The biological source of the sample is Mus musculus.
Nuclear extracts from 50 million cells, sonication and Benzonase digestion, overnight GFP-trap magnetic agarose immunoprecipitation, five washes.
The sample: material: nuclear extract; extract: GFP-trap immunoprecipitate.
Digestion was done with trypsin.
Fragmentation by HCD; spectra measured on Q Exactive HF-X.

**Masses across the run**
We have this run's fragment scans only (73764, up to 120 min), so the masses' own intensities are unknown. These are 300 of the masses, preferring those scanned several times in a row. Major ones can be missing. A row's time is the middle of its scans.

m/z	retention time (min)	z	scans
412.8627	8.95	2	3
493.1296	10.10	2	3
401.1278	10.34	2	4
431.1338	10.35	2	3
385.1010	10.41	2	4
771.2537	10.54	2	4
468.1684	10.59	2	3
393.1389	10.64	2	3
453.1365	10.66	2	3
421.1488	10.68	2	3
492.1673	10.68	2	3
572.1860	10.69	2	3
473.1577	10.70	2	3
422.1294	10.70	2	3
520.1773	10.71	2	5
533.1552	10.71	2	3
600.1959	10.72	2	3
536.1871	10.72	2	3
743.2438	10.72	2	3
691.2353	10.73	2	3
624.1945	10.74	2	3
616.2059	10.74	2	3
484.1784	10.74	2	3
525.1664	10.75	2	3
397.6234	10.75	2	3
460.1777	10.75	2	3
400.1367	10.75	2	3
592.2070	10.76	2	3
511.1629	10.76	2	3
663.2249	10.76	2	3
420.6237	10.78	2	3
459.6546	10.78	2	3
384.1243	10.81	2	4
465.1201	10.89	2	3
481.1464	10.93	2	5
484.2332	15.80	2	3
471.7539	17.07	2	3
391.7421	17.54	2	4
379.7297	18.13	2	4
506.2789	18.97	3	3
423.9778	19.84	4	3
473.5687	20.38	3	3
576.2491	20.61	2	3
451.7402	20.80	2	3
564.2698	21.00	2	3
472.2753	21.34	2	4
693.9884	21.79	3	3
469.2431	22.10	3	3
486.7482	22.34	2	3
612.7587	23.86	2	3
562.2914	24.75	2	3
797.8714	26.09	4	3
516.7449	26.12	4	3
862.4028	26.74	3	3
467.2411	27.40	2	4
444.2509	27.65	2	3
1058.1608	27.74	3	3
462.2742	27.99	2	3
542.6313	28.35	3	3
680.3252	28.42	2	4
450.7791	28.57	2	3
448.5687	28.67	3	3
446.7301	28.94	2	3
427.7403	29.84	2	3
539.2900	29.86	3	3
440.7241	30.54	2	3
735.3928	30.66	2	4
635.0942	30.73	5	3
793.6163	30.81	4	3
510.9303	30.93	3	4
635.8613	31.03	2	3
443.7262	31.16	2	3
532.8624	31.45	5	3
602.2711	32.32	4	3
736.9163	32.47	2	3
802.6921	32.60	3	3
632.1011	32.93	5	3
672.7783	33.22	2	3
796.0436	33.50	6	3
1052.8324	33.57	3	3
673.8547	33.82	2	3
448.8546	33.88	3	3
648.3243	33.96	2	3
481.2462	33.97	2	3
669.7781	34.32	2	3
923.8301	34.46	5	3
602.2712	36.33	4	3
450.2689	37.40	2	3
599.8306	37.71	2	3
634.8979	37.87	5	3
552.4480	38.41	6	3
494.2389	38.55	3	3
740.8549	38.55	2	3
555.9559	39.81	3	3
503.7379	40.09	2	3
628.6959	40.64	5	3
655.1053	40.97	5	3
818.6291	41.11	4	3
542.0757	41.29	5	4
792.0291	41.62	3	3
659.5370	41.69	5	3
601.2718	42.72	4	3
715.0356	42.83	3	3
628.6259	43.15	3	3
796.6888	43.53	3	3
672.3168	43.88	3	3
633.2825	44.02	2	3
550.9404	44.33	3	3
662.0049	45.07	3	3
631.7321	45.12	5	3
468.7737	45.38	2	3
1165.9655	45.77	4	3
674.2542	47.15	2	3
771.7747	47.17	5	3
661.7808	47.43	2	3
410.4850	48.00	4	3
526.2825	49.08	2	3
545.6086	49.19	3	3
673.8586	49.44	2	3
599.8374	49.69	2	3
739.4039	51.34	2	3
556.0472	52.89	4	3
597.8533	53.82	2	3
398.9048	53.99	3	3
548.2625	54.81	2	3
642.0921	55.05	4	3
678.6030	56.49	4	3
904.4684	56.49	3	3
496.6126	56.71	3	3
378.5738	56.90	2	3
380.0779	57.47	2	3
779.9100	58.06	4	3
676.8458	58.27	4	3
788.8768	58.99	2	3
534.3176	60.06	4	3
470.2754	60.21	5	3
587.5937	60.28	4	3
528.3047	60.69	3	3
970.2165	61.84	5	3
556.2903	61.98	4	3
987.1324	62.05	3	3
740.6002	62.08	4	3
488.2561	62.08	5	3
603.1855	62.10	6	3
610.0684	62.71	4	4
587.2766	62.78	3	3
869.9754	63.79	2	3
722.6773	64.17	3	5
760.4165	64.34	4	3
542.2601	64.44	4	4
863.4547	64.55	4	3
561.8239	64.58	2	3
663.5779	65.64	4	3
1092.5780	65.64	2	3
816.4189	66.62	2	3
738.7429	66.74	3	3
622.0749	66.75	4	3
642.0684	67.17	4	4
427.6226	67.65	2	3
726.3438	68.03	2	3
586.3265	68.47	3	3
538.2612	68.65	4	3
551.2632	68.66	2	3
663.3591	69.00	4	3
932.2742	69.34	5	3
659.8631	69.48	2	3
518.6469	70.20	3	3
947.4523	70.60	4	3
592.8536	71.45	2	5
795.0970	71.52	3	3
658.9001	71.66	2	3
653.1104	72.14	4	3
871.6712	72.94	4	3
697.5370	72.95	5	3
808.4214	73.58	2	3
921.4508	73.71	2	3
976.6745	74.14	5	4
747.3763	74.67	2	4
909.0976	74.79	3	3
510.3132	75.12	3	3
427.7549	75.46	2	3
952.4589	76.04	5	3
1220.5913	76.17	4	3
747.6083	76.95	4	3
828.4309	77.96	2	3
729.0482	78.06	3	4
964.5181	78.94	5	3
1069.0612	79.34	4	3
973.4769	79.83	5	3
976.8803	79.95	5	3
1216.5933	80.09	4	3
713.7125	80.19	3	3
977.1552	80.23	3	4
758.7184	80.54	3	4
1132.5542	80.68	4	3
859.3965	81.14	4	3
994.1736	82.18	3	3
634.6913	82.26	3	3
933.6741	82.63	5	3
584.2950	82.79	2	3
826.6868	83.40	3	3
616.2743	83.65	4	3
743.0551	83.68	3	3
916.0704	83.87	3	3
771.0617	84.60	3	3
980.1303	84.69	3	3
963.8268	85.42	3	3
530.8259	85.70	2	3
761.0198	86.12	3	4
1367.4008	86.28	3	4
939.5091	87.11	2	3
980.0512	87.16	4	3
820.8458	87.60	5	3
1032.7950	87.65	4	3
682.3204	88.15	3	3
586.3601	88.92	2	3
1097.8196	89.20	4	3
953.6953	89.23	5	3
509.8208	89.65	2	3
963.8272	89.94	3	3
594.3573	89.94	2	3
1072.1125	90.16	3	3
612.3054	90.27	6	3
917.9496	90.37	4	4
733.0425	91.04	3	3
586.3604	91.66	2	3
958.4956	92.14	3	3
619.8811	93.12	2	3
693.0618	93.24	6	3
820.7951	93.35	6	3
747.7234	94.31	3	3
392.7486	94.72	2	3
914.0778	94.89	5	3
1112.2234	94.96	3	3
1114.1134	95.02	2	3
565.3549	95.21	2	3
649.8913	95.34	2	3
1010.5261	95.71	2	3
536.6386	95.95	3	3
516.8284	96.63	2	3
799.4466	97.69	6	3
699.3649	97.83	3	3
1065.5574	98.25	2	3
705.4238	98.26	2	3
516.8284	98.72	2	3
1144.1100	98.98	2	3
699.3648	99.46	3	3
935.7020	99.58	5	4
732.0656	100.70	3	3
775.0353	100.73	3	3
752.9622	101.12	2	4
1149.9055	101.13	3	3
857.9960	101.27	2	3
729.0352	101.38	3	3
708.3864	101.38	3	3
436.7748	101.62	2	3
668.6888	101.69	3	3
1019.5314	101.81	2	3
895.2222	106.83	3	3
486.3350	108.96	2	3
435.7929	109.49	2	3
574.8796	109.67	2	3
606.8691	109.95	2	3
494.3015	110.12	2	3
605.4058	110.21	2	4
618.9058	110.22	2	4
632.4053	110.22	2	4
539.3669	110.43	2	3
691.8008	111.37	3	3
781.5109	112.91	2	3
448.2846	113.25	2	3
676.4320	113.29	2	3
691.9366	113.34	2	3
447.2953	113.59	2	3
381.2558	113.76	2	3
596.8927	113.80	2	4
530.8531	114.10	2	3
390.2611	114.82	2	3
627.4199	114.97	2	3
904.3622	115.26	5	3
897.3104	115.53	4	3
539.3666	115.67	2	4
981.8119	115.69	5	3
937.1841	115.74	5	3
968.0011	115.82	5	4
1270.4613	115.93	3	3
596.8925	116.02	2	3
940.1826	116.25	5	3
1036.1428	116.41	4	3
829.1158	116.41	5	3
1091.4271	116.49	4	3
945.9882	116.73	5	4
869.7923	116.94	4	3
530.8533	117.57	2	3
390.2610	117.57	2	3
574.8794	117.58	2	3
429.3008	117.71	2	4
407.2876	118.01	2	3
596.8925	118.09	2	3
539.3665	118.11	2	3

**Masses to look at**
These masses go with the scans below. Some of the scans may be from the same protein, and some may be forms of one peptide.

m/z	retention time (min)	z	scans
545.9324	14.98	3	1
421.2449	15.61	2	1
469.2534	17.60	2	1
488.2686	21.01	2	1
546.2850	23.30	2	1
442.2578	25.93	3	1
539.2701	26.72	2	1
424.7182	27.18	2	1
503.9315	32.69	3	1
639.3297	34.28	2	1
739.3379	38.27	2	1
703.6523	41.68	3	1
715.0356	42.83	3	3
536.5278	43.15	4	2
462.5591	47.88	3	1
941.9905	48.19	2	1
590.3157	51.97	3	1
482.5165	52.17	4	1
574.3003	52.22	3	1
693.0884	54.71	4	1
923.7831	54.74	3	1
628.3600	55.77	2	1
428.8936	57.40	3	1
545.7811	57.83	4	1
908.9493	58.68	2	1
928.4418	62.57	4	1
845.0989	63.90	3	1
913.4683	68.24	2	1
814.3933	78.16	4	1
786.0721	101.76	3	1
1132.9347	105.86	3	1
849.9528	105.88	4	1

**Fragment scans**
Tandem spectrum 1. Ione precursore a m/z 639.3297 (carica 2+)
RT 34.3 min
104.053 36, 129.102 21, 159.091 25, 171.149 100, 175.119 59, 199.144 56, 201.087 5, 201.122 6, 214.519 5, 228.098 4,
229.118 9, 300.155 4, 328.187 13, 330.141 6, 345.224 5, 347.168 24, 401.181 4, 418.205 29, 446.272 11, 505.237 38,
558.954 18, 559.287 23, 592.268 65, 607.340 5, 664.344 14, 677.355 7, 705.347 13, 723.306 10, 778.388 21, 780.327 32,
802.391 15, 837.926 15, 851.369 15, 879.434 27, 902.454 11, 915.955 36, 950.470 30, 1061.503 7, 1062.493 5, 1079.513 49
Ranking: {"VVEATNSMTAVR": 0.99}
From: Transcriptional regulator ATRX (Atrx, Q61687)
Assigned peaks: 104.053 (M immonium), 171.149 (a(2)), 175.119 (y(1)), 199.144 (b(2)), 201.087 (int EA), 201.122 (int VE-CO), 229.118 (int VE), 300.155 (int VEA), 328.187 (b(3)), 345.224 (y(3)), 446.272 (y(4)), 664.344 (y(6)), 778.388 (y(7)), 879.434 (y(8)), 950.470 (y(9)), 1061.503 (y(10)-H2O), 1062.493 (y(10)-NH3), 1079.513 (y(10))

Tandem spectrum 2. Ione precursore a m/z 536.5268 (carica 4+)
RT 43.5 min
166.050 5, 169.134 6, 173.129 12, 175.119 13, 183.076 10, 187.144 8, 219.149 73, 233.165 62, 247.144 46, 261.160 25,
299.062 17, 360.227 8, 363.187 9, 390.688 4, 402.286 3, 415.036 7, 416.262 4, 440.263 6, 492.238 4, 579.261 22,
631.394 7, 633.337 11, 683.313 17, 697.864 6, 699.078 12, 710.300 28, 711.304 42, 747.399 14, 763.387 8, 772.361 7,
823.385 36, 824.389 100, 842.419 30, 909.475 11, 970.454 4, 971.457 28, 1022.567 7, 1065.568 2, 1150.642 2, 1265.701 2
Ranking: {"FLAQGTMEDKIYDRQVTK": 0.99}
From: Transcriptional regulator ATRX (Atrx, Q61687)
Assigned peaks: 233.165 (a(2)), 261.160 (b(2)), 631.394 (y(5)), 633.337 (y(10)²⁺), 697.864 (y(11)²⁺), 763.387 (y(12)²⁺), 842.419 (y(14)²⁺), 909.475 (y(7)), 1022.567 (y(8)), 1150.642 (y(9)), 1265.701 (y(10))
Probable co-eluting peptide: VFLMSESEK/2 at m/z 535.27, with 247.144 (b(2)), 360.227 (b(3)), 363.187 (y(3)), 579.261 (y(5)), 710.300 (y(6)), 823.385 (y(7)), 970.454 (y(8))

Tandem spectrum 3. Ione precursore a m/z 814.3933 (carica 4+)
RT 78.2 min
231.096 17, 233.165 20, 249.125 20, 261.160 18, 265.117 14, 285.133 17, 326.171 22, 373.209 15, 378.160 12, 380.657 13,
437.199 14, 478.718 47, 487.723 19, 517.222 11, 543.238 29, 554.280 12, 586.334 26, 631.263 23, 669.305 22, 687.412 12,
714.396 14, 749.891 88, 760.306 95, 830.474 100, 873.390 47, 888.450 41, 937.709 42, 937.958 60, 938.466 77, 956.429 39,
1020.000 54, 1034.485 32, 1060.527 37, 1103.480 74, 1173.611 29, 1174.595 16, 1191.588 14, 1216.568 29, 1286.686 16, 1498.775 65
Ranking: {"HFTMNELTELYTFEPDLLDDPNSEKKK": 0.99}
From: Transcriptional regulator ATRX (Atrx, Q61687)
Assigned peaks: 231.096 (int TE), 249.125 (int FT), 265.117 (int YT), 285.133 (b(2)), 326.171 (int PDL), 380.657 (b(6)²⁺), 437.199 (b(7)²⁺), 478.718 (b(8)-H2O²⁺), 487.723 (b(8)²⁺), 517.222 (b(4)), 543.238 (b(9)-H2O²⁺), 554.280 (int PDLLD), 631.263 (b(5)), 669.305 (int PDLLDD), 749.891 (y(13)²⁺), 760.306 (b(6)), 830.474 (y(7)), 873.390 (b(7)), 938.466 (y(16)²⁺), 956.429 (b(8)-H2O), 1020.000 (y(17)²⁺), 1060.527 (y(9)), 1103.480 (b(9)), 1173.611 (y(10)), 1191.588 (y(20)²⁺), 1216.568 (b(10)), 1286.686 (y(11)), 1498.775 (y(13))

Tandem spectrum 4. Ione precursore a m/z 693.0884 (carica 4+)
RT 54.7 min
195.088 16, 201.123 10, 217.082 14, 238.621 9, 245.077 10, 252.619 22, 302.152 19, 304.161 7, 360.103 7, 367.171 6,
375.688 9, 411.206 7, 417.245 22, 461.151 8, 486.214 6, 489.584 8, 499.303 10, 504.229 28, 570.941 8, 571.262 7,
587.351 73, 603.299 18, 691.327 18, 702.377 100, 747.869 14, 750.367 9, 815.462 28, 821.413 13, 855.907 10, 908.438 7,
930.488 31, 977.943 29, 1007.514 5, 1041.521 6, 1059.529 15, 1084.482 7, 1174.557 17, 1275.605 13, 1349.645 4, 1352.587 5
Ranking: {"HGATHVFASKESEITDEDIDGILER": 0.99}
From: SWI/SNF-related matrix-associated actin-dependent regulator of chromatin subfamily A member 5 (Smarca5, Q91ZW3)
Assigned peaks: 195.088 (b(2)), 217.082 (int ES), 245.077 (int DE), 252.619 (b(5)²⁺), 302.152 (b(6)²⁺), 304.161 (y(2)), 360.103 (int DED), 367.171 (b(4)), 375.688 (b(7)²⁺), 411.206 (b(8)²⁺), 417.245 (y(3)), 461.151 (int TDED), 504.229 (b(5)), 570.941 (b(16)³⁺), 587.351 (y(5)), 603.299 (b(6)), 691.327 (b(13)²⁺), 702.377 (y(6)), 747.869 (b(14)²⁺), 750.367 (b(7)), 815.462 (y(7)), 855.907 (b(16)²⁺), 908.438 (b(9)), 930.488 (y(8)), 977.943 (b(18)²⁺), 1041.521 (y(9)-H2O), 1059.529 (y(9)), 1174.557 (y(10)), 1275.605 (y(11))

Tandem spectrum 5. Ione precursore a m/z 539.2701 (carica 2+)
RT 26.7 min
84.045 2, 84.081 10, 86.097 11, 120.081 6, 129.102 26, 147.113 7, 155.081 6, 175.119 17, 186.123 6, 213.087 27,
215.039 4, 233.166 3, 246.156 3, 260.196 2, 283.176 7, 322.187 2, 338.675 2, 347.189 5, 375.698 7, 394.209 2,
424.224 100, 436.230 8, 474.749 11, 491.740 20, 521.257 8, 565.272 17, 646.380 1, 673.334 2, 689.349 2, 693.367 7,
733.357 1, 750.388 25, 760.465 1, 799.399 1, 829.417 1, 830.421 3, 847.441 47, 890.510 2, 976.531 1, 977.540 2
Ranking: {"(+42.01)-STPGKENFR": 0.99}
From: Importin subunit alpha-5 (Kpna1, Q60960)
Assigned peaks: 84.045 (E-H2O immonium), 84.081 (K-NH3 immonium), 120.081 (F immonium), 155.081 (int PG), 175.119 (y(1)), 186.123 (int GK), 213.087 (b(2)-H2O), 283.176 (int PGK), 322.187 (y(2)), 338.675 (y(5)-NH3²⁺), 347.189 (y(5)²⁺), 375.698 (y(6)²⁺), 424.224 (y(7)²⁺), 436.230 (y(3)), 474.749 (y(8)²⁺), 565.272 (y(4)), 673.334 (int PGKENF), 693.367 (y(5)), 733.357 (y(6)-NH3), 750.388 (y(6)), 830.421 (y(7)-NH3), 847.441 (y(7))

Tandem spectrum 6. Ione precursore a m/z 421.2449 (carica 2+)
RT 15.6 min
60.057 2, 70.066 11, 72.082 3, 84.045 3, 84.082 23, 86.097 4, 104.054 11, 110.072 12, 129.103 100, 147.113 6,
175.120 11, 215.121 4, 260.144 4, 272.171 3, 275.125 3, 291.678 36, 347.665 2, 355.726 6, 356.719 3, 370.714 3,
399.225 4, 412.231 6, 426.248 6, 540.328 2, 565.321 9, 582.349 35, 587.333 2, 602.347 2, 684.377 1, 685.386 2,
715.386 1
Ranking: {"MKPGRPR": 0.95}
From: SWI/SNF-related matrix-associated actin-dependent regulator of chromatin subfamily A member 5 (Smarca5, Q91ZW3)
Assigned peaks: 70.066 (P immonium), 84.082 (K-NH3 immonium), 104.054 (M immonium), 175.120 (y(1)), 260.144 (b(2)), 272.171 (y(2)), 291.678 (y(5)²⁺), 355.726 (y(6)²⁺), 565.321 (y(5)-NH3), 582.349 (y(5))

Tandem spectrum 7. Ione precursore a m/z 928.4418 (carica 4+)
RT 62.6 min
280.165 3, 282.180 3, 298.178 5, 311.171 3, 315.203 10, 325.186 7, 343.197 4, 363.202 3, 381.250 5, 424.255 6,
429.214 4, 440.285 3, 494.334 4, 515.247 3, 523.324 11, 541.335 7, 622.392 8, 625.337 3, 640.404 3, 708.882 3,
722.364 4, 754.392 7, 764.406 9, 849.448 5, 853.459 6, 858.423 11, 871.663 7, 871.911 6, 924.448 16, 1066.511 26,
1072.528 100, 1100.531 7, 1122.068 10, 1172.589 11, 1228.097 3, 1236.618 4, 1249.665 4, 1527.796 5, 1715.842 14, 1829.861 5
Ranking: {"LDGQTPHDERQDSINAYNEPNSTKFVFMLSTR": 0.60}
From: SWI/SNF-related matrix-associated actin-dependent regulator of chromatin subfamily A member 5 (Smarca5, Q91ZW3), if the peptide is right
Assigned peaks: 363.202 (y(3)), 515.247 (b(5)), 754.392 (y(6)), 764.406 (y(13)²⁺), 853.459 (y(7)), 1527.796 (y(13))

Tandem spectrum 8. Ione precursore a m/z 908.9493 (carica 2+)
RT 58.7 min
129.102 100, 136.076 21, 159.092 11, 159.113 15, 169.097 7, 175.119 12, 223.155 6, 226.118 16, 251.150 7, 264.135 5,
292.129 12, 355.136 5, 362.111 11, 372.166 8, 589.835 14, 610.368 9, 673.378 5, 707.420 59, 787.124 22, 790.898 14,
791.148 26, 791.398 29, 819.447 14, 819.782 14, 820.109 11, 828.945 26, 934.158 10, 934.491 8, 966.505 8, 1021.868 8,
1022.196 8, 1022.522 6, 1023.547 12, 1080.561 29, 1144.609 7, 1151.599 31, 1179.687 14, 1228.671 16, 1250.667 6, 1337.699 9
Ranking: {"GMYQSVAGGMQPPPLQR": 0.99}
From: Transcriptional regulator ATRX (Atrx, Q61687)
Assigned peaks: 136.076 (Y immonium), 175.119 (y(1)), 610.368 (y(5)), 707.420 (y(6)), 1023.547 (y(9)), 1080.561 (y(10)), 1151.599 (y(11)), 1250.667 (y(12)), 1337.699 (y(13))

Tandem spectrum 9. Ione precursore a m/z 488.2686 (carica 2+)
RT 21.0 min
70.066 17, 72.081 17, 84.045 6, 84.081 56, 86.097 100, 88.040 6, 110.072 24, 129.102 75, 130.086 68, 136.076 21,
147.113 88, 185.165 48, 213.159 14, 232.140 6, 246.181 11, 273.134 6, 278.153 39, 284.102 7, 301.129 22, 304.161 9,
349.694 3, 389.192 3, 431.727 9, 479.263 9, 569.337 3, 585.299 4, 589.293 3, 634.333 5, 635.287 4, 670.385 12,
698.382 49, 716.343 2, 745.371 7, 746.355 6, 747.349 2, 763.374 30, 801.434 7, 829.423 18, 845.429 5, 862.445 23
Ranking: {"IVERAEMK": 0.99}
From: SWI/SNF-related matrix-associated actin-dependent regulator of chromatin subfamily A member 5 (Smarca5, Q91ZW3)
Assigned peaks: 72.081 (V immonium), 84.045 (E-H2O immonium), 84.081 (K-NH3 immonium), 86.097 (L/I immonium), 129.102 (y(1)-H2O), 130.086 (y(1)-NH3), 147.113 (y(1)), 185.165 (a(2)), 213.159 (b(2)), 278.153 (y(2)), 349.694 (b(6)²⁺), 431.727 (y(7)²⁺), 479.263 (prec-H2O²⁺), 569.337 (b(5)), 634.333 (y(5)), 670.385 (a(6)), 698.382 (b(6)), 745.371 (y(6)-H2O), 746.355 (y(6)-NH3), 763.374 (y(6)), 829.423 (b(7)), 862.445 (y(7))

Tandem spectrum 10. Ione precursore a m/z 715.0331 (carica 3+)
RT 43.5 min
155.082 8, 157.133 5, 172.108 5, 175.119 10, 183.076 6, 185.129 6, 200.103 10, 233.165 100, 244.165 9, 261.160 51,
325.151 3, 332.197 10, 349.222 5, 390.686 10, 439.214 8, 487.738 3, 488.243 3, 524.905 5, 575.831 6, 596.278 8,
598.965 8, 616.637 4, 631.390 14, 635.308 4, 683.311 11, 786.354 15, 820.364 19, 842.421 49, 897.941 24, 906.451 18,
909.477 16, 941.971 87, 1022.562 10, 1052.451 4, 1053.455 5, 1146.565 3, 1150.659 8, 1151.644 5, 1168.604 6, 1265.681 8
Same neutral mass as scan 2, in a different charge state and at about the same time. The peaks in common include that scan's b(2), y(5), y(7), y(8), y(9), y(10) and y(14)²⁺.
Ranking: {"FLAQGTMEDKIYDRQVTK": 0.90}
From: Transcriptional regulator ATRX (Atrx, Q61687)
Assigned peaks: 157.133 (int LA-CO), 172.108 (int AQ-CO), 185.129 (int LA), 200.103 (int AQ), 233.165 (a(2)), 261.160 (b(2)), 332.197 (b(3)), 575.831 (y(9)²⁺), 631.390 (y(5)), 842.421 (y(14)²⁺), 897.941 (y(15)-NH3²⁺), 906.451 (y(15)²⁺), 909.477 (y(7)), 941.971 (y(16)²⁺), 1022.562 (y(8)), 1150.659 (y(9)), 1265.681 (y(10))

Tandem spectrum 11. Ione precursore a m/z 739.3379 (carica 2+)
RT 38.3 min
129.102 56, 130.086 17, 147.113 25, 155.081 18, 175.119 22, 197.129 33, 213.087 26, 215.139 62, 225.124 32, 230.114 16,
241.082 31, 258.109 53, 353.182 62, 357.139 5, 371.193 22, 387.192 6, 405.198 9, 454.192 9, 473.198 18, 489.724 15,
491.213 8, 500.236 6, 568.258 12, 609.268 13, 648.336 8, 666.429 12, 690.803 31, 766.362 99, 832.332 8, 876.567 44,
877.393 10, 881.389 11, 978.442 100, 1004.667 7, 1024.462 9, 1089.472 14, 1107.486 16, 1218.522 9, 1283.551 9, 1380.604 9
Ranking: {"EIQEPDPTYEEK": 0.99}
From: SWI/SNF-related matrix-associated actin-dependent regulator of chromatin subfamily A member 5 (Smarca5, Q91ZW3)
Assigned peaks: 129.102 (y(1)-H2O), 130.086 (y(1)-NH3), 147.113 (y(1)), 213.087 (int PD), 215.139 (a(2)), 225.124 (b(2)-H2O), 230.114 (int QE-CO), 258.109 (int QE), 353.182 (b(3)-H2O), 371.193 (b(3)), 405.198 (y(3)), 489.724 (y(8)²⁺), 491.213 (int PTYE), 500.236 (b(4)), 568.258 (y(4)), 609.268 (y(10)-H2O²⁺), 766.362 (y(6)), 881.389 (y(7)), 978.442 (y(8)), 1089.472 (y(9)-H2O), 1107.486 (y(9)), 1218.522 (y(10)-NH3)

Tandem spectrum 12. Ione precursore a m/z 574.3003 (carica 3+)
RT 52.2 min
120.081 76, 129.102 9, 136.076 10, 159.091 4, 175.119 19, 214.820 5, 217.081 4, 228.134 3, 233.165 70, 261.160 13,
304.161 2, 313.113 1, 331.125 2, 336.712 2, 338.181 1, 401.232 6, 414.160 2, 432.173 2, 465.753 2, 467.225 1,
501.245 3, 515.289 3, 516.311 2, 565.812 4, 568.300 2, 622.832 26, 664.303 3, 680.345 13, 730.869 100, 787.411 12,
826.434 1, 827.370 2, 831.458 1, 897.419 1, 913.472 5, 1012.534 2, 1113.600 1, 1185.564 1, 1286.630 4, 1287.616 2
Ranking: {"FITDNTVEERIVER": 0.99}
From: SWI/SNF-related matrix-associated actin-dependent regulator of chromatin subfamily A member 5 (Smarca5, Q91ZW3)
Assigned peaks: 120.081 (F immonium), 175.119 (y(1)), 217.081 (int TD), 233.165 (a(2)), 261.160 (b(2)), 304.161 (y(2)), 313.113 (int TDN-H2O), 331.125 (int TDN), 336.712 (y(5)²⁺), 401.232 (y(6)²⁺), 432.173 (int TDNT), 465.753 (y(7)²⁺), 515.289 (y(8)²⁺), 516.311 (y(4)), 565.812 (y(9)²⁺), 568.300 (prec-H2O³⁺), 622.832 (y(10)²⁺), 680.345 (y(11)²⁺), 730.869 (y(12)²⁺), 787.411 (y(13)²⁺), 913.472 (y(7)-NH3), 1012.534 (y(8)-NH3)
Probable co-eluting peptide: VHTELMGEYYYYR/3 at m/z 575.26, with 338.181 (b(3)), 467.225 (b(4)), 501.245 (y(3)), 664.303 (y(4)), 827.370 (y(5))

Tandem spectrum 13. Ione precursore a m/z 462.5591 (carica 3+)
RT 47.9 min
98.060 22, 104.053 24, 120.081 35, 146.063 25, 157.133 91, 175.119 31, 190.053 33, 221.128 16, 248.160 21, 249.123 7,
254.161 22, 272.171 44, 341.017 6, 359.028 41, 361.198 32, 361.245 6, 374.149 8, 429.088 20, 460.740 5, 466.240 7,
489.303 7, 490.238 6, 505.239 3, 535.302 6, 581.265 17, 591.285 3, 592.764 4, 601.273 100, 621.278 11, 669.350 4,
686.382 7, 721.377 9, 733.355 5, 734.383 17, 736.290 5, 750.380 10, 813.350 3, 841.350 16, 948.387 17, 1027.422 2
Ranking: {"AIPRPDDMEWR": 0.99}
From: Poly(A) RNA polymerase GLD2 (Tent2, Q91YI6)
Assigned peaks: 104.053 (M immonium), 157.133 (a(2)), 175.119 (y(1)), 254.161 (int PR), 361.198 (y(2)), 466.240 (int PRPD), 490.238 (y(3)), 581.265 (int PRPDD), 592.764 (y(9)-NH3²⁺), 601.273 (y(9)²⁺), 621.278 (y(4)), 948.387 (y(7))

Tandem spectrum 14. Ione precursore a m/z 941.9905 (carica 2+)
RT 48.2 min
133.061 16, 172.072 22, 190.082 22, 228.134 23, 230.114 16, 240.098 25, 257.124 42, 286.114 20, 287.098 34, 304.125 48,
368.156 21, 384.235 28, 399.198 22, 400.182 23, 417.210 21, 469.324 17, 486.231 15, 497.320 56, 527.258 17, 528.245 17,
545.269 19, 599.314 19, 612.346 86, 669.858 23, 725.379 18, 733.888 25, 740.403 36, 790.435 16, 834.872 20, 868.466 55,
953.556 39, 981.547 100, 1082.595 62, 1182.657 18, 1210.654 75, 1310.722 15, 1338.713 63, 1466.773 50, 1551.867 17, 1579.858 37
Ranking: {"GRVAIDQQLTQQQLNGN": 0.99}
From: PHD finger protein 6 (Phf6, Q9D4J7)
Assigned peaks: 133.061 (y(1)), 172.072 (y(2)-H2O), 190.082 (y(2)), 228.134 (int LN), 230.114 (int TQ), 257.124 (int QQ), 286.114 (y(3)-H2O), 287.098 (y(3)-NH3), 304.125 (y(3)), 384.235 (b(4)), 399.198 (y(4)-H2O), 400.182 (y(4)-NH3), 417.210 (y(4)), 469.324 (a(5)), 486.231 (int TQQQ), 497.320 (b(5)), 528.245 (y(5)-NH3), 545.269 (y(5)), 612.346 (b(6)), 669.858 (b(12)²⁺), 725.379 (b(13)-NH3²⁺), 733.888 (b(13)²⁺), 740.403 (b(7)), 790.435 (b(14)²⁺), 868.466 (b(8)), 953.556 (a(9)), 981.547 (b(9)), 1082.595 (b(10)), 1182.657 (a(11)), 1210.654 (b(11)), 1310.722 (a(12)), 1338.713 (b(12)), 1466.773 (b(13)), 1551.867 (a(14)), 1579.858 (b(14))

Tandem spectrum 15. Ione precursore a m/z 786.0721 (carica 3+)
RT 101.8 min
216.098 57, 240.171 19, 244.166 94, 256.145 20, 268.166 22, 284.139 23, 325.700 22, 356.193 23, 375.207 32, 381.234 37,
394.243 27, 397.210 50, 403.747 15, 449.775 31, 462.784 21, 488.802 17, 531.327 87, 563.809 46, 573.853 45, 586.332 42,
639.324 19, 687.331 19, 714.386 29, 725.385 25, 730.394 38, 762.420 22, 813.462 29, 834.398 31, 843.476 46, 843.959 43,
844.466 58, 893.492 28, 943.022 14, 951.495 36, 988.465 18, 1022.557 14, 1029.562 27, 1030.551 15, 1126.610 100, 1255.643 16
Ranking: {"SQLTEQFPGIEPWLNQIMPK": 0.99}
From: Malignant T-cell-amplified sequence 2 (Mcts2, Q9CQ21)
Assigned peaks: 216.098 (b(2)), 244.166 (y(2)), 268.166 (int PGI), 356.193 (int LNQ), 375.207 (y(3)), 397.210 (int PGIE), 563.809 (y(9)²⁺), 639.324 (int PWLNQ), 687.331 (b(6)), 730.394 (y(6)), 834.398 (b(7)), 843.476 (y(7)), 988.465 (b(9)), 1029.562 (y(8)), 1126.610 (y(9)), 1255.643 (y(10))

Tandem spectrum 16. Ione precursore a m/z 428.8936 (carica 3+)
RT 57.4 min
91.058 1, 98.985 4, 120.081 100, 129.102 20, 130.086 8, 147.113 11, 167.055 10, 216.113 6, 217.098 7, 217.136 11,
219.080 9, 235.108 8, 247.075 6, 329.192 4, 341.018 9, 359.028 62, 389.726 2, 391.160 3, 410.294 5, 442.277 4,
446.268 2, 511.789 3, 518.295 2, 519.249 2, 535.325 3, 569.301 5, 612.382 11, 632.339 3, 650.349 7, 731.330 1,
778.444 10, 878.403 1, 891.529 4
Ranking: {"FDMIKDQFLK": 0.99}
From: Poly(A) RNA polymerase GLD2 (Tent2, Q91YI6)
Assigned peaks: 120.081 (F immonium), 129.102 (y(1)-H2O), 130.086 (y(1)-NH3), 147.113 (y(1)), 219.080 (int DM-CO), 235.108 (a(2)), 247.075 (int DM), 389.726 (y(6)²⁺), 391.160 (int DQF), 446.268 (y(7)²⁺), 511.789 (y(8)²⁺), 518.295 (y(4)-NH3), 535.325 (y(4)), 569.301 (y(9)²⁺), 632.339 (y(5)-H2O), 650.349 (y(5)), 778.444 (y(6)), 878.403 (b(7)), 891.529 (y(7))

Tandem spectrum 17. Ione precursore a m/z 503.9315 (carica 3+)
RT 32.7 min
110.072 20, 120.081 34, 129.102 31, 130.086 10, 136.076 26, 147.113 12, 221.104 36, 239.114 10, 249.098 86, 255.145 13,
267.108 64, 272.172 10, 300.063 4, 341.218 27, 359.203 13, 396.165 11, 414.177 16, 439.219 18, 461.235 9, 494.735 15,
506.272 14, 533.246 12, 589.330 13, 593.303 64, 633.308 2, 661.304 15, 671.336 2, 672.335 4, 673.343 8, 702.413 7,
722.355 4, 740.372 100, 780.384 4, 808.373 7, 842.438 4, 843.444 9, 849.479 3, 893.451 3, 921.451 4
Ranking: {"RDFNQFIKANEK": 0.99}
From: SWI/SNF-related matrix-associated actin-dependent regulator of chromatin subfamily A member 5 (Smarca5, Q91ZW3) (or a close relative)
Assigned peaks: 120.081 (F immonium), 129.102 (y(1)-H2O), 130.086 (y(1)-NH3), 147.113 (y(1)), 461.235 (y(4)), 533.246 (b(4)), 589.330 (y(5)), 633.308 (a(5)), 661.304 (b(5)), 702.413 (y(6)), 808.373 (b(6)), 849.479 (y(7)), 921.451 (b(7))
Probable co-eluting peptide: EHFSFSPR/2 at m/z 503.74, with 267.108 (b(2)), 272.172 (y(2)), 359.203 (y(3)), 414.177 (b(3)), 506.272 (y(4)), 593.303 (y(5)), 740.372 (y(6))

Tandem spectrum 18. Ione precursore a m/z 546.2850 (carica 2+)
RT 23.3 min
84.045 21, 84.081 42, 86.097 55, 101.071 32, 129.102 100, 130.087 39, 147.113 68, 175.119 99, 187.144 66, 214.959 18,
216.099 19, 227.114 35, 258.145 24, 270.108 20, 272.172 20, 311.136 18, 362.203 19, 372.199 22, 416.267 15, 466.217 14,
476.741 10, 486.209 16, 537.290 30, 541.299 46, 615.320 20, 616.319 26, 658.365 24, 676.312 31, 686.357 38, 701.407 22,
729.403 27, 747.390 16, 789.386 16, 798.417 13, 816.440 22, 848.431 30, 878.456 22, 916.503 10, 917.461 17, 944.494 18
Ranking: {"SRTAMELQR": 0.98}
From: SWI/SNF-related matrix-associated actin-dependent regulator of chromatin subfamily A member 5 (Smarca5, Q91ZW3)
Assigned peaks: 84.045 (E-H2O immonium), 86.097 (L/I immonium), 101.071 (Q immonium), 175.119 (y(1)), 227.114 (b(2)-NH3), 416.267 (y(3)), 537.290 (prec-H2O²⁺), 676.312 (b(6)), 747.390 (y(6)), 789.386 (b(7)), 848.431 (y(7)), 917.461 (b(8))

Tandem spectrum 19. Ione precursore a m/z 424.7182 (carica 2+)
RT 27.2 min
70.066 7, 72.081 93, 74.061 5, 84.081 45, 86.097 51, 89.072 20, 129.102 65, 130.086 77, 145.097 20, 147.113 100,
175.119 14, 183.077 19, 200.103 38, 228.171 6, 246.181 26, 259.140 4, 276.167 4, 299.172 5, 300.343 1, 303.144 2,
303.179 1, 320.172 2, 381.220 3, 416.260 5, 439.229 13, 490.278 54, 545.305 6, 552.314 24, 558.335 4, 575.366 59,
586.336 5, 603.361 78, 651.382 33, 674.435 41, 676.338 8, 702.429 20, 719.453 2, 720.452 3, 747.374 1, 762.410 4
Compared with scan 18, this peptide measures about 243.13 Da lighter. Recurring here: scan 18's y(1), y(3) and y(6).
Ranking: {"TAMELQR": 0.90}
From: SWI/SNF-related matrix-associated actin-dependent regulator of chromatin subfamily A member 5 (Smarca5, Q91ZW3)
Assigned peaks: 74.061 (a(1)), 86.097 (L/I immonium), 145.097 (a(2)), 175.119 (y(1)), 303.179 (y(2)), 416.260 (y(3)), 545.305 (y(4)), 676.338 (y(5)), 747.374 (y(6))

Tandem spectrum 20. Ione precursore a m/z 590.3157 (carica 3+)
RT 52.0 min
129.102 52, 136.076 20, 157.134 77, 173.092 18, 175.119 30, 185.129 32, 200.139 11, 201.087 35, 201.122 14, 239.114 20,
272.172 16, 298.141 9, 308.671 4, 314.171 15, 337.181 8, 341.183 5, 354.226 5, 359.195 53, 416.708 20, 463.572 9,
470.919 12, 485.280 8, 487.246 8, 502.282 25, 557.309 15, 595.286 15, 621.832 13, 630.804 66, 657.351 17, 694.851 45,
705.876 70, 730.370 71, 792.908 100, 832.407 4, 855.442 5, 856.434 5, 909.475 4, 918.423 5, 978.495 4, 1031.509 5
Ranking: {"ALSSPAELQAAIDGNRR": 0.90}
From: AT-rich interactive domain-containing protein 3B (Arid3b, Q9Z1N7)
Assigned peaks: 157.134 (a(2)), 173.092 (int AE-CO), 175.119 (y(1)), 185.129 (b(2)), 201.087 (int AE), 201.122 (int LS), 298.141 (int PAE), 314.171 (int AEL), 341.183 (b(4)-H2O), 359.195 (b(4)), 502.282 (y(4)), 557.309 (y(10)²⁺), 621.832 (y(11)²⁺), 657.351 (y(12)²⁺), 705.876 (y(13)²⁺), 792.908 (y(15)²⁺), 855.442 (y(8)-NH3)

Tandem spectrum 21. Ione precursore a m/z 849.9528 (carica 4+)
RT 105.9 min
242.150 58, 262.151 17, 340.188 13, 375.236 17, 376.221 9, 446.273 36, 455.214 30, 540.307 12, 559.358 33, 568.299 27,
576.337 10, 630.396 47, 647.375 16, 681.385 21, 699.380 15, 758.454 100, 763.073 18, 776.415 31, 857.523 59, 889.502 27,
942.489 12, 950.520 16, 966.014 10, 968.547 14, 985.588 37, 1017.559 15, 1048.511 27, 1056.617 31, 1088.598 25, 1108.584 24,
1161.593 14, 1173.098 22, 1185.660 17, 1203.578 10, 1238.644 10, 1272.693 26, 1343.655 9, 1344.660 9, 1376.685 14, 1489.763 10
Ranking: {"IQPLEDIISTVWKENMNLSEAQVQALALSR": 0.90}
From: Transcriptional regulator ATRX (Atrx, Q61687)
Assigned peaks: 242.150 (b(2)), 262.151 (y(2)), 340.188 (int PLE), 375.236 (y(3)), 446.273 (y(4)), 455.214 (int PLED), 559.358 (y(5)), 568.299 (int PLEDI), 630.396 (y(6)), 681.385 (int PLEDII), 758.454 (y(7)), 763.073 (y(20)³⁺), 857.523 (y(8)), 968.547 (y(9)-NH3), 985.588 (y(9)), 1056.617 (y(10)), 1185.660 (y(11)), 1272.693 (y(12))

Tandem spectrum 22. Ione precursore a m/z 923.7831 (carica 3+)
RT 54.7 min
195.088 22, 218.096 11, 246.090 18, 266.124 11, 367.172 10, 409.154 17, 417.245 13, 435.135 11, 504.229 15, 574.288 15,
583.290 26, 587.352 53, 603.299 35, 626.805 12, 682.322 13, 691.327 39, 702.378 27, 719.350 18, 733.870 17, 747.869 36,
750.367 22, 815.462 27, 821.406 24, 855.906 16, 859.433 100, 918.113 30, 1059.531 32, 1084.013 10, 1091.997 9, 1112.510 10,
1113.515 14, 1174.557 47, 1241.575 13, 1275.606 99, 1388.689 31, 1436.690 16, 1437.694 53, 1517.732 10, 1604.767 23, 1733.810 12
Same neutral mass as scan 4, in a different charge state and at about the same time. The peaks in common include that scan's b(16)²⁺, y(3), y(5), y(6), y(7), y(9), y(10) and y(11).
Ranking: {"HGATHVFASKESEITDEDIDGILER": 0.99}
From: SWI/SNF-related matrix-associated actin-dependent regulator of chromatin subfamily A member 5 (Smarca5, Q91ZW3)
Assigned peaks: 195.088 (b(2)), 266.124 (b(3)), 367.172 (b(4)), 417.245 (y(3)), 504.229 (b(5)), 574.288 (b(11)-H2O²⁺), 583.290 (b(11)²⁺), 587.352 (y(5)), 603.299 (b(6)), 626.805 (b(12)²⁺), 682.322 (b(13)-H2O²⁺), 691.327 (b(13)²⁺), 702.378 (y(6)), 747.869 (b(14)²⁺), 750.367 (b(7)), 815.462 (y(7)), 821.406 (b(8)), 855.906 (b(16)²⁺), 918.113 (prec-NH3³⁺), 1059.531 (y(9)), 1084.013 (y(19)²⁺), 1091.997 (b(20)²⁺), 1174.557 (y(10)), 1275.606 (y(11)), 1388.689 (y(12)), 1517.732 (y(13)), 1604.767 (y(14)), 1733.810 (y(15))

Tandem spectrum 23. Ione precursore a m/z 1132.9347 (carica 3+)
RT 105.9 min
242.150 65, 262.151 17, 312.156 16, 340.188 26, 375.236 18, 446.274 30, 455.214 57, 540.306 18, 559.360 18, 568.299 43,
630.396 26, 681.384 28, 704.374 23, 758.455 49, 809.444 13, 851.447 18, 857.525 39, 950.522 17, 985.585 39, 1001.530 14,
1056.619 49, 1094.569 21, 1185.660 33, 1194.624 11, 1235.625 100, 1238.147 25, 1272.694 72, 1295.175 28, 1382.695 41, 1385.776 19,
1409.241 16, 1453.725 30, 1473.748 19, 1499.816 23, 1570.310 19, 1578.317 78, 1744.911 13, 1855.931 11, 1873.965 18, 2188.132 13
The same neutral mass as scan 21, in a different charge state and at about the same time. The peaks in common include that scan's y(5), y(6), y(7), y(8), y(9), y(10), y(11) and y(12).
Ranking: {"IQPLEDIISTVWKENMNLSEAQVQALALSR": 0.99}
From: Transcriptional regulator ATRX (Atrx, Q61687)
Assigned peaks: 242.150 (b(2)), 262.151 (y(2)), 340.188 (int PLE), 375.236 (y(3)), 446.274 (y(4)), 455.214 (int PLED), 559.360 (y(5)), 568.299 (int PLEDI), 630.396 (y(6)), 681.384 (int PLEDII), 758.455 (y(7)), 809.444 (b(7)), 857.525 (y(8)), 985.585 (y(9)), 1001.530 (y(18)²⁺), 1056.619 (y(10)), 1094.569 (y(19)²⁺), 1185.660 (y(11)), 1194.624 (y(21)²⁺), 1238.147 (y(22)²⁺), 1272.694 (y(12)), 1385.776 (y(13)), 1499.816 (y(14)), 1578.317 (y(28)²⁺), 1744.911 (y(16)), 1855.931 (y(17)-H2O), 1873.965 (y(17)), 2188.132 (y(19))

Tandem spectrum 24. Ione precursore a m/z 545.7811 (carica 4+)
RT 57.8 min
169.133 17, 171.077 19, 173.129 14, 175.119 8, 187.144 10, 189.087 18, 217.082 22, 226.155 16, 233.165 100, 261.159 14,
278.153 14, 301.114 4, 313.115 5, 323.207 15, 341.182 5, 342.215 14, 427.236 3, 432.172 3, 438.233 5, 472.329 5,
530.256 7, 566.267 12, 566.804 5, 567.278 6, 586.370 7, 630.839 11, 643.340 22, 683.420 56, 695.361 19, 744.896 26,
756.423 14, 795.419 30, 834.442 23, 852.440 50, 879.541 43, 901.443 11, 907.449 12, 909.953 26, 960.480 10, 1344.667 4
Against scan 12, the neutral mass is about 459.22 Da heavier. The peaks in common include scan 12's b(2). Moved by the same mass, divided by the ion's charge: that scan's y(6)²⁺ to 630.839 (y(10)²⁺ here), y(7)²⁺ to 695.361 (y(11)²⁺ here), y(8)²⁺ to 744.896 (y(12)²⁺ here), y(9)²⁺ to 795.419 (y(13)²⁺ here), y(10)²⁺ to 852.440 (y(14)²⁺ here).
Ranking: {"FITDNTVEERIVERAEMK": 0.90}
From: SWI/SNF-related matrix-associated actin-dependent regulator of chromatin subfamily A member 5 (Smarca5, Q91ZW3)
Assigned peaks: 189.087 (int TD-CO), 217.082 (int TD), 233.165 (a(2)), 261.159 (b(2)), 278.153 (y(2)), 432.172 (int TDNT), 630.839 (y(10)²⁺), 695.361 (y(11)²⁺), 744.896 (y(12)²⁺), 795.419 (y(13)²⁺), 852.440 (y(14)²⁺), 901.443 (y(15)-NH3²⁺), 909.953 (y(15)²⁺), 960.480 (y(16)²⁺)
Probable co-eluting peptide: TKDGQILPVPNVVVR/3 at m/z 545.66, with 175.119 (y(1)), 530.256 (b(5)), 586.370 (y(5)), 643.340 (b(6)), 683.420 (y(6)), 756.423 (b(7)), 879.541 (y(8))

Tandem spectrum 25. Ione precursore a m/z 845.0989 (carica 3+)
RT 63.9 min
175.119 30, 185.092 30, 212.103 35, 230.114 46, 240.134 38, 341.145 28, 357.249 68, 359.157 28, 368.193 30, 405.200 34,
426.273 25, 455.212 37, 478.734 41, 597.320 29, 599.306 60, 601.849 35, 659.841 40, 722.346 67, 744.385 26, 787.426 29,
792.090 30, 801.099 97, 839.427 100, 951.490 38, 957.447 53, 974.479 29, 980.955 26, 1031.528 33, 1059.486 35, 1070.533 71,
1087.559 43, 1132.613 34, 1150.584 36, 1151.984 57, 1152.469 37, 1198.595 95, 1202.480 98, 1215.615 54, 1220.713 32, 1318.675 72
Ranking: {"QTELFAHFIQPAAQKTPTS(+79.97)PLK": 0.95}
From: SWI/SNF-related matrix-associated actin-dependent regulator of chromatin subfamily A member 5 (Smarca5, Q91ZW3)
Assigned peaks: 212.103 (b(2)-H2O), 230.114 (b(2)), 240.134 (int PAA), 341.145 (b(3)-H2O), 357.249 (y(3)), 359.157 (b(3)), 368.193 (int QPAA), 405.200 (b(7)-H2O²⁺), 426.273 (y(4)-H3PO4), 455.212 (b(4)-NH3), 478.734 (b(8)-H2O²⁺), 599.306 (b(10)-H2O²⁺), 659.841 (y(12)²⁺), 722.346 (y(6)), 839.427 (prec-NH3³⁺), 951.490 (y(8)), 957.447 (b(8)-NH3), 974.479 (b(8)), 1031.528 (y(18)²⁺), 1070.533 (b(9)-NH3), 1087.559 (b(9)), 1150.584 (y(10)), 1198.595 (b(10)-NH3), 1215.615 (b(10)), 1318.675 (y(12))

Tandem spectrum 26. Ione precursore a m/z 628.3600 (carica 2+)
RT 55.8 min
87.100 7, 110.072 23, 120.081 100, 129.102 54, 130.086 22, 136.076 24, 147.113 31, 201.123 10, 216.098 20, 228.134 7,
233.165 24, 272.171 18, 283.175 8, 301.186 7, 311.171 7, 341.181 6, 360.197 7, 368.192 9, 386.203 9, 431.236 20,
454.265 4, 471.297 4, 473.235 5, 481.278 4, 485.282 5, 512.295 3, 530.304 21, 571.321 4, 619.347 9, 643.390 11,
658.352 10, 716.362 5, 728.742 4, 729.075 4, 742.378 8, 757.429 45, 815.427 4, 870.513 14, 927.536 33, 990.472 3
Ranking: {"AGSLGINLVAANR": 0.99}
From: Transcriptional regulator ATRX (Atrx, Q61687)
Assigned peaks: 216.098 (b(3)), 311.171 (b(4)-H2O), 360.197 (y(3)), 368.192 (b(5)-H2O), 386.203 (b(5)), 431.236 (y(4)), 481.278 (b(6)-H2O), 530.304 (y(5)), 643.390 (y(6)), 757.429 (y(7)), 870.513 (y(8)), 927.536 (y(9))

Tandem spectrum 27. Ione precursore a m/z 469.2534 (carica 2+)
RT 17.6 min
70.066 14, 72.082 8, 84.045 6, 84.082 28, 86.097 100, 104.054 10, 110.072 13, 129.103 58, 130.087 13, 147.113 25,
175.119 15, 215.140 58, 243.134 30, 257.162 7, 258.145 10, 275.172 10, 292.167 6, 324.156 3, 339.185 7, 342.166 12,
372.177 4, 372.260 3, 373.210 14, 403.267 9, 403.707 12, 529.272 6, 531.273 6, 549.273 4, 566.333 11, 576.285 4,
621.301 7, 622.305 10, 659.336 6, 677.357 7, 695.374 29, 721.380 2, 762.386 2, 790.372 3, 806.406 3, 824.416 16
Ranking: {"LEEYKQK": 0.99}
From: Regulation of nuclear pre-mRNA domain-containing protein 1B (Rprd1b, Q9CSU0)
Assigned peaks: 84.045 (E-H2O immonium), 84.082 (K-NH3 immonium), 86.097 (L/I immonium), 129.103 (y(1)-H2O), 130.087 (y(1)-NH3), 147.113 (y(1)), 215.140 (a(2)), 243.134 (b(2)), 257.162 (y(2)-H2O), 258.145 (y(2)-NH3), 275.172 (y(2)), 292.167 (int YK), 339.185 (y(5)-H2O²⁺), 372.177 (b(3)), 403.267 (y(3)), 403.707 (y(6)-H2O²⁺), 566.333 (y(4)), 677.357 (y(5)-H2O), 695.374 (y(5)), 806.406 (y(6)-H2O), 824.416 (y(6))

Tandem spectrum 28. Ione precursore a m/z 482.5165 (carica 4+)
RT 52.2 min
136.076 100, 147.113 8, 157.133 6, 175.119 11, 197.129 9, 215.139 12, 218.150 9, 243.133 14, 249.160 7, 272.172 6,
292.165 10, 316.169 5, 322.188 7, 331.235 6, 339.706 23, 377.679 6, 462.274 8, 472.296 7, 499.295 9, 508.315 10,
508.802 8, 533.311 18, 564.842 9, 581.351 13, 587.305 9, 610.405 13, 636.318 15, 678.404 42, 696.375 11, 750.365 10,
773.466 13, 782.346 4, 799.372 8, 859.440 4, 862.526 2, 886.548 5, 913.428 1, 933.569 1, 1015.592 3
Ranking: {"ALHGEQYLELYKPLPR": 0.99}
From: Peroxisomal multifunctional enzyme type 2 (Hsd17b4, P51660)
Assigned peaks: 136.076 (Y immonium), 157.133 (a(2)), 175.119 (y(1)), 215.139 (int LE-CO), 243.133 (int LE), 272.172 (y(2)), 292.165 (int YK), 322.188 (b(3)), 499.295 (y(8)-H2O²⁺), 564.842 (y(9)²⁺), 610.405 (y(5)), 773.466 (y(6)), 782.346 (b(7)-NH3), 799.372 (b(7)), 886.548 (y(7)), 1015.592 (y(8))
Probable co-eluting peptide: KSEIEYYAMLAK/3 at m/z 482.58, with 147.113 (y(1)), 218.150 (y(2)), 331.235 (y(3)), 462.274 (y(4)), 533.311 (y(5)), 587.305 (b(5)), 696.375 (y(6)), 750.365 (b(6)), 859.440 (y(7)), 913.428 (b(7))

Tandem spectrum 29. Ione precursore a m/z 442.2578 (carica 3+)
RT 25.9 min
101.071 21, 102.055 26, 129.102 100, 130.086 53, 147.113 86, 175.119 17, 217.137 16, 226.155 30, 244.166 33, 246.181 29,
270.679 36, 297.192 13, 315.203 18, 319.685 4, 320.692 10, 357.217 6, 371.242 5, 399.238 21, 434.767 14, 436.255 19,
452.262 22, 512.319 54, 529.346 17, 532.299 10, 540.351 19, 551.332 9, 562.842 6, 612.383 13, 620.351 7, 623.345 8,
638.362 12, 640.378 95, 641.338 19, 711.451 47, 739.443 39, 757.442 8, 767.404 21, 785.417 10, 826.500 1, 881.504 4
Ranking: {"EALRVSEPKAPK": 0.90}
From: SWI/SNF-related matrix-associated actin-dependent regulator of chromatin subfamily A member 5 (Smarca5, Q91ZW3)
Assigned peaks: 102.055 (a(1)), 129.102 (y(1)-H2O), 130.086 (y(1)-NH3), 147.113 (y(1)), 226.155 (y(2)-H2O), 244.166 (y(2)), 270.679 (y(5)²⁺), 297.192 (y(3)-H2O), 315.203 (y(3)), 319.685 (b(6)-H2O²⁺), 436.255 (prec-H2O³⁺), 452.262 (b(4)-H2O), 532.299 (b(10)-H2O²⁺), 540.351 (y(5)), 551.332 (b(5)-H2O), 562.842 (y(10)²⁺), 638.362 (b(6)-H2O), 767.404 (b(7)-H2O), 785.417 (b(7))

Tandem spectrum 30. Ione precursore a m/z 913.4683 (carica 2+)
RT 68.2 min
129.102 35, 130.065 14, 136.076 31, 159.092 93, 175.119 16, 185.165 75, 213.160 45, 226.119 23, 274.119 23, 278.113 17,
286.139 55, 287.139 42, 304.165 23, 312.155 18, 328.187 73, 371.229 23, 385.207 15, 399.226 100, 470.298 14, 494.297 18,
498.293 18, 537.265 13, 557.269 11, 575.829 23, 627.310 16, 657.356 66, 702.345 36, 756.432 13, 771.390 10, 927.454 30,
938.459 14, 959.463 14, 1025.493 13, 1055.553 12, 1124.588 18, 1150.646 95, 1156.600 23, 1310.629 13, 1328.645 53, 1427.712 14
Ranking: {"LVDAVGDTKPQPVDSWV": 0.99}
From: Splicing regulator ARVCF (Arvcf, P98203)
Assigned peaks: 159.092 (W immonium), 185.165 (a(2)), 213.160 (b(2)), 226.119 (int PQ), 274.119 (int SW), 286.139 (int VDA), 304.165 (y(2)), 312.155 (int PVD), 328.187 (b(3)), 371.229 (a(4)), 385.207 (int VDAV), 399.226 (b(4)), 470.298 (a(5)), 498.293 (b(5)), 537.265 (int PQPVD), 627.310 (y(11)-H2O²⁺), 702.345 (y(6)), 771.390 (b(8)), 927.454 (y(8)), 1055.553 (y(9)), 1124.588 (b(11)), 1156.600 (y(10)), 1310.629 (y(12)-H2O), 1328.645 (y(12)), 1427.712 (y(13))

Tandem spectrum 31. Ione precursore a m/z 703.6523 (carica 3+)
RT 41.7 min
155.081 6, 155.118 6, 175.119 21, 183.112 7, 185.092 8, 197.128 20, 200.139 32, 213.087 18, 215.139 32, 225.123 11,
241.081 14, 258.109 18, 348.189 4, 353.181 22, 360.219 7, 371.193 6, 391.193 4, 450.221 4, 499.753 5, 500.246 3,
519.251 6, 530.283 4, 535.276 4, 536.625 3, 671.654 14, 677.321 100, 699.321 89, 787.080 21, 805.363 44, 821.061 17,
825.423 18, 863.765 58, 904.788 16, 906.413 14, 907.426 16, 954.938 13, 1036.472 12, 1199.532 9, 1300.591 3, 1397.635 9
Relative to scan 11, the neutral mass is about 631.27 Da heavier. Shared peaks include that scan's b(3). Shifted by that mass, divided by the ion's charge: scan 11's y(3) to 1036.472 (y(8) here), y(4) to 1199.532 (y(9) here), y(6) to 1397.635 (y(11) here), y(8)²⁺ to 805.363 (y(13)²⁺ here).
Ranking: {"EIQEPDPTYEEKMQTDR": 0.99}
From: SWI/SNF-related matrix-associated actin-dependent regulator of chromatin subfamily A member 5 (Smarca5, Q91ZW3)
Assigned peaks: 175.119 (y(1)), 215.139 (a(2)), 225.123 (b(2)-H2O), 353.181 (b(3)-H2O), 371.193 (b(3)), 391.193 (y(3)), 519.251 (y(4)), 699.321 (y(11)²⁺), 805.363 (y(13)²⁺), 907.426 (y(7)), 1036.472 (y(8)), 1199.532 (y(9)), 1300.591 (y(10)), 1397.635 (y(11))

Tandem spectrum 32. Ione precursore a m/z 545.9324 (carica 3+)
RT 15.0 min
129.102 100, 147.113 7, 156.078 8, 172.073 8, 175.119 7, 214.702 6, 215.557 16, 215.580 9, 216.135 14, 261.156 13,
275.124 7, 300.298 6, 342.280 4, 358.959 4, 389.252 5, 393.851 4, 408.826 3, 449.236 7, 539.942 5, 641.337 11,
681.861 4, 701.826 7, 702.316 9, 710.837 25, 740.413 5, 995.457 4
Ranking: {"SKGQENDHVHDKNK": 0.90}
From: Peptidyl-prolyl cis-trans isomerase G (Ppig, A2AR02)
Assigned peaks: 129.102 (y(1)-H2O), 147.113 (y(1)), 216.135 (b(2)), 261.156 (y(2)), 389.252 (y(3)), 641.337 (y(5)), 701.826 (y(12)-H2O²⁺), 702.316 (y(12)-NH3²⁺), 710.837 (y(12)²⁺), 740.413 (y(6)), 995.457 (b(9))

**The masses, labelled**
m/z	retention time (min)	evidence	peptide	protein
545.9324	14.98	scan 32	SKGQENDHVHDKNK	Ppig
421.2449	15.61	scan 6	MKPGRPR	Smarca5
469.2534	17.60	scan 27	LEEYKQK	Rprd1b
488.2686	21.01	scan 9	IVERAEMK	Smarca5
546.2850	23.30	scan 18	SRTAMELQR	Smarca5
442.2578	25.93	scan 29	EALRVSEPKAPK	Smarca5
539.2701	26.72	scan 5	(+42.01)-STPGKENFR	Kpna1
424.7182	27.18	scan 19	TAMELQR	Smarca5
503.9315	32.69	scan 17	RDFNQFIKANEK	Smarca5 (or a close relative)
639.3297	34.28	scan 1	VVEATNSMTAVR	Atrx
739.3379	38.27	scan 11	EIQEPDPTYEEK	Smarca5
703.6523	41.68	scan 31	EIQEPDPTYEEKMQTDR	Smarca5
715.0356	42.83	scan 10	FLAQGTMEDKIYDRQVTK	Atrx
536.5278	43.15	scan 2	FLAQGTMEDKIYDRQVTK	Atrx
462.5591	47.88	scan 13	AIPRPDDMEWR	Tent2
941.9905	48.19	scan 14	GRVAIDQQLTQQQLNGN	Phf6
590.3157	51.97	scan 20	ALSSPAELQAAIDGNRR	Arid3b
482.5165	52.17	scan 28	ALHGEQYLELYKPLPR	Hsd17b4
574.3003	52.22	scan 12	FITDNTVEERIVER	Smarca5
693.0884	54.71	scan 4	HGATHVFASKESEITDEDIDGILER	Smarca5
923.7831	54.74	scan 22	HGATHVFASKESEITDEDIDGILER	Smarca5
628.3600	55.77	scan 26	AGSLGINLVAANR	Atrx
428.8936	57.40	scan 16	FDMIKDQFLK	Tent2
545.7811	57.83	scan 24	FITDNTVEERIVERAEMK	Smarca5
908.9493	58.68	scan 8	GMYQSVAGGMQPPPLQR	Atrx
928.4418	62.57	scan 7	LDGQTPHDERQDSINAYNEPNSTKFVFMLSTR (uncertain)	Smarca5, if the peptide is right
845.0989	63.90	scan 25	QTELFAHFIQPAAQKTPTS(+79.97)PLK	Smarca5
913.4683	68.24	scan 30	LVDAVGDTKPQPVDSWV	Arvcf
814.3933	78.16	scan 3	HFTMNELTELYTFEPDLLDDPNSEKKK	Atrx
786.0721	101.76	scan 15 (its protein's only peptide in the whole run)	SQLTEQFPGIEPWLNQIMPK	Mcts2 (rests on one peptide)
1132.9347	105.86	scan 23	IQPLEDIISTVWKENMNLSEAQVQALALSR	Atrx
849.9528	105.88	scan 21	IQPLEDIISTVWKENMNLSEAQVQALALSR	Atrx

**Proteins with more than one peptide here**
- Scans 1, 2, 3, 8, 10, 21, 23 and 26: 6 peptides of Transcriptional regulator ATRX (Atrx, Q61687). These scans cover residues 2102-2114, 2148-2165, 2181-2207, 2318-2359 and 2441-2457 of its 2476 residues.
- Scans 4, 6, 9, 11, 12, 17, 18, 19, 22, 24, 25, 29 and 31: 12 peptides of SWI/SNF-related matrix-associated actin-dependent regulator of chromatin subfamily A member 5 (Smarca5, Q91ZW3). These scans cover residues 71-87, 97-125, 606-623, 655-679, 749-760, 847-858 and 990-998 of its 1051 residues. 1 of the peptides could also come from a close relative. Scan 7 may belong here too.
- Scans 13 and 16: 2 peptides of Poly(A) RNA polymerase GLD2 (Tent2, Q91YI6). These scans cover residues 416-426 and 451-460 of its 484 residues.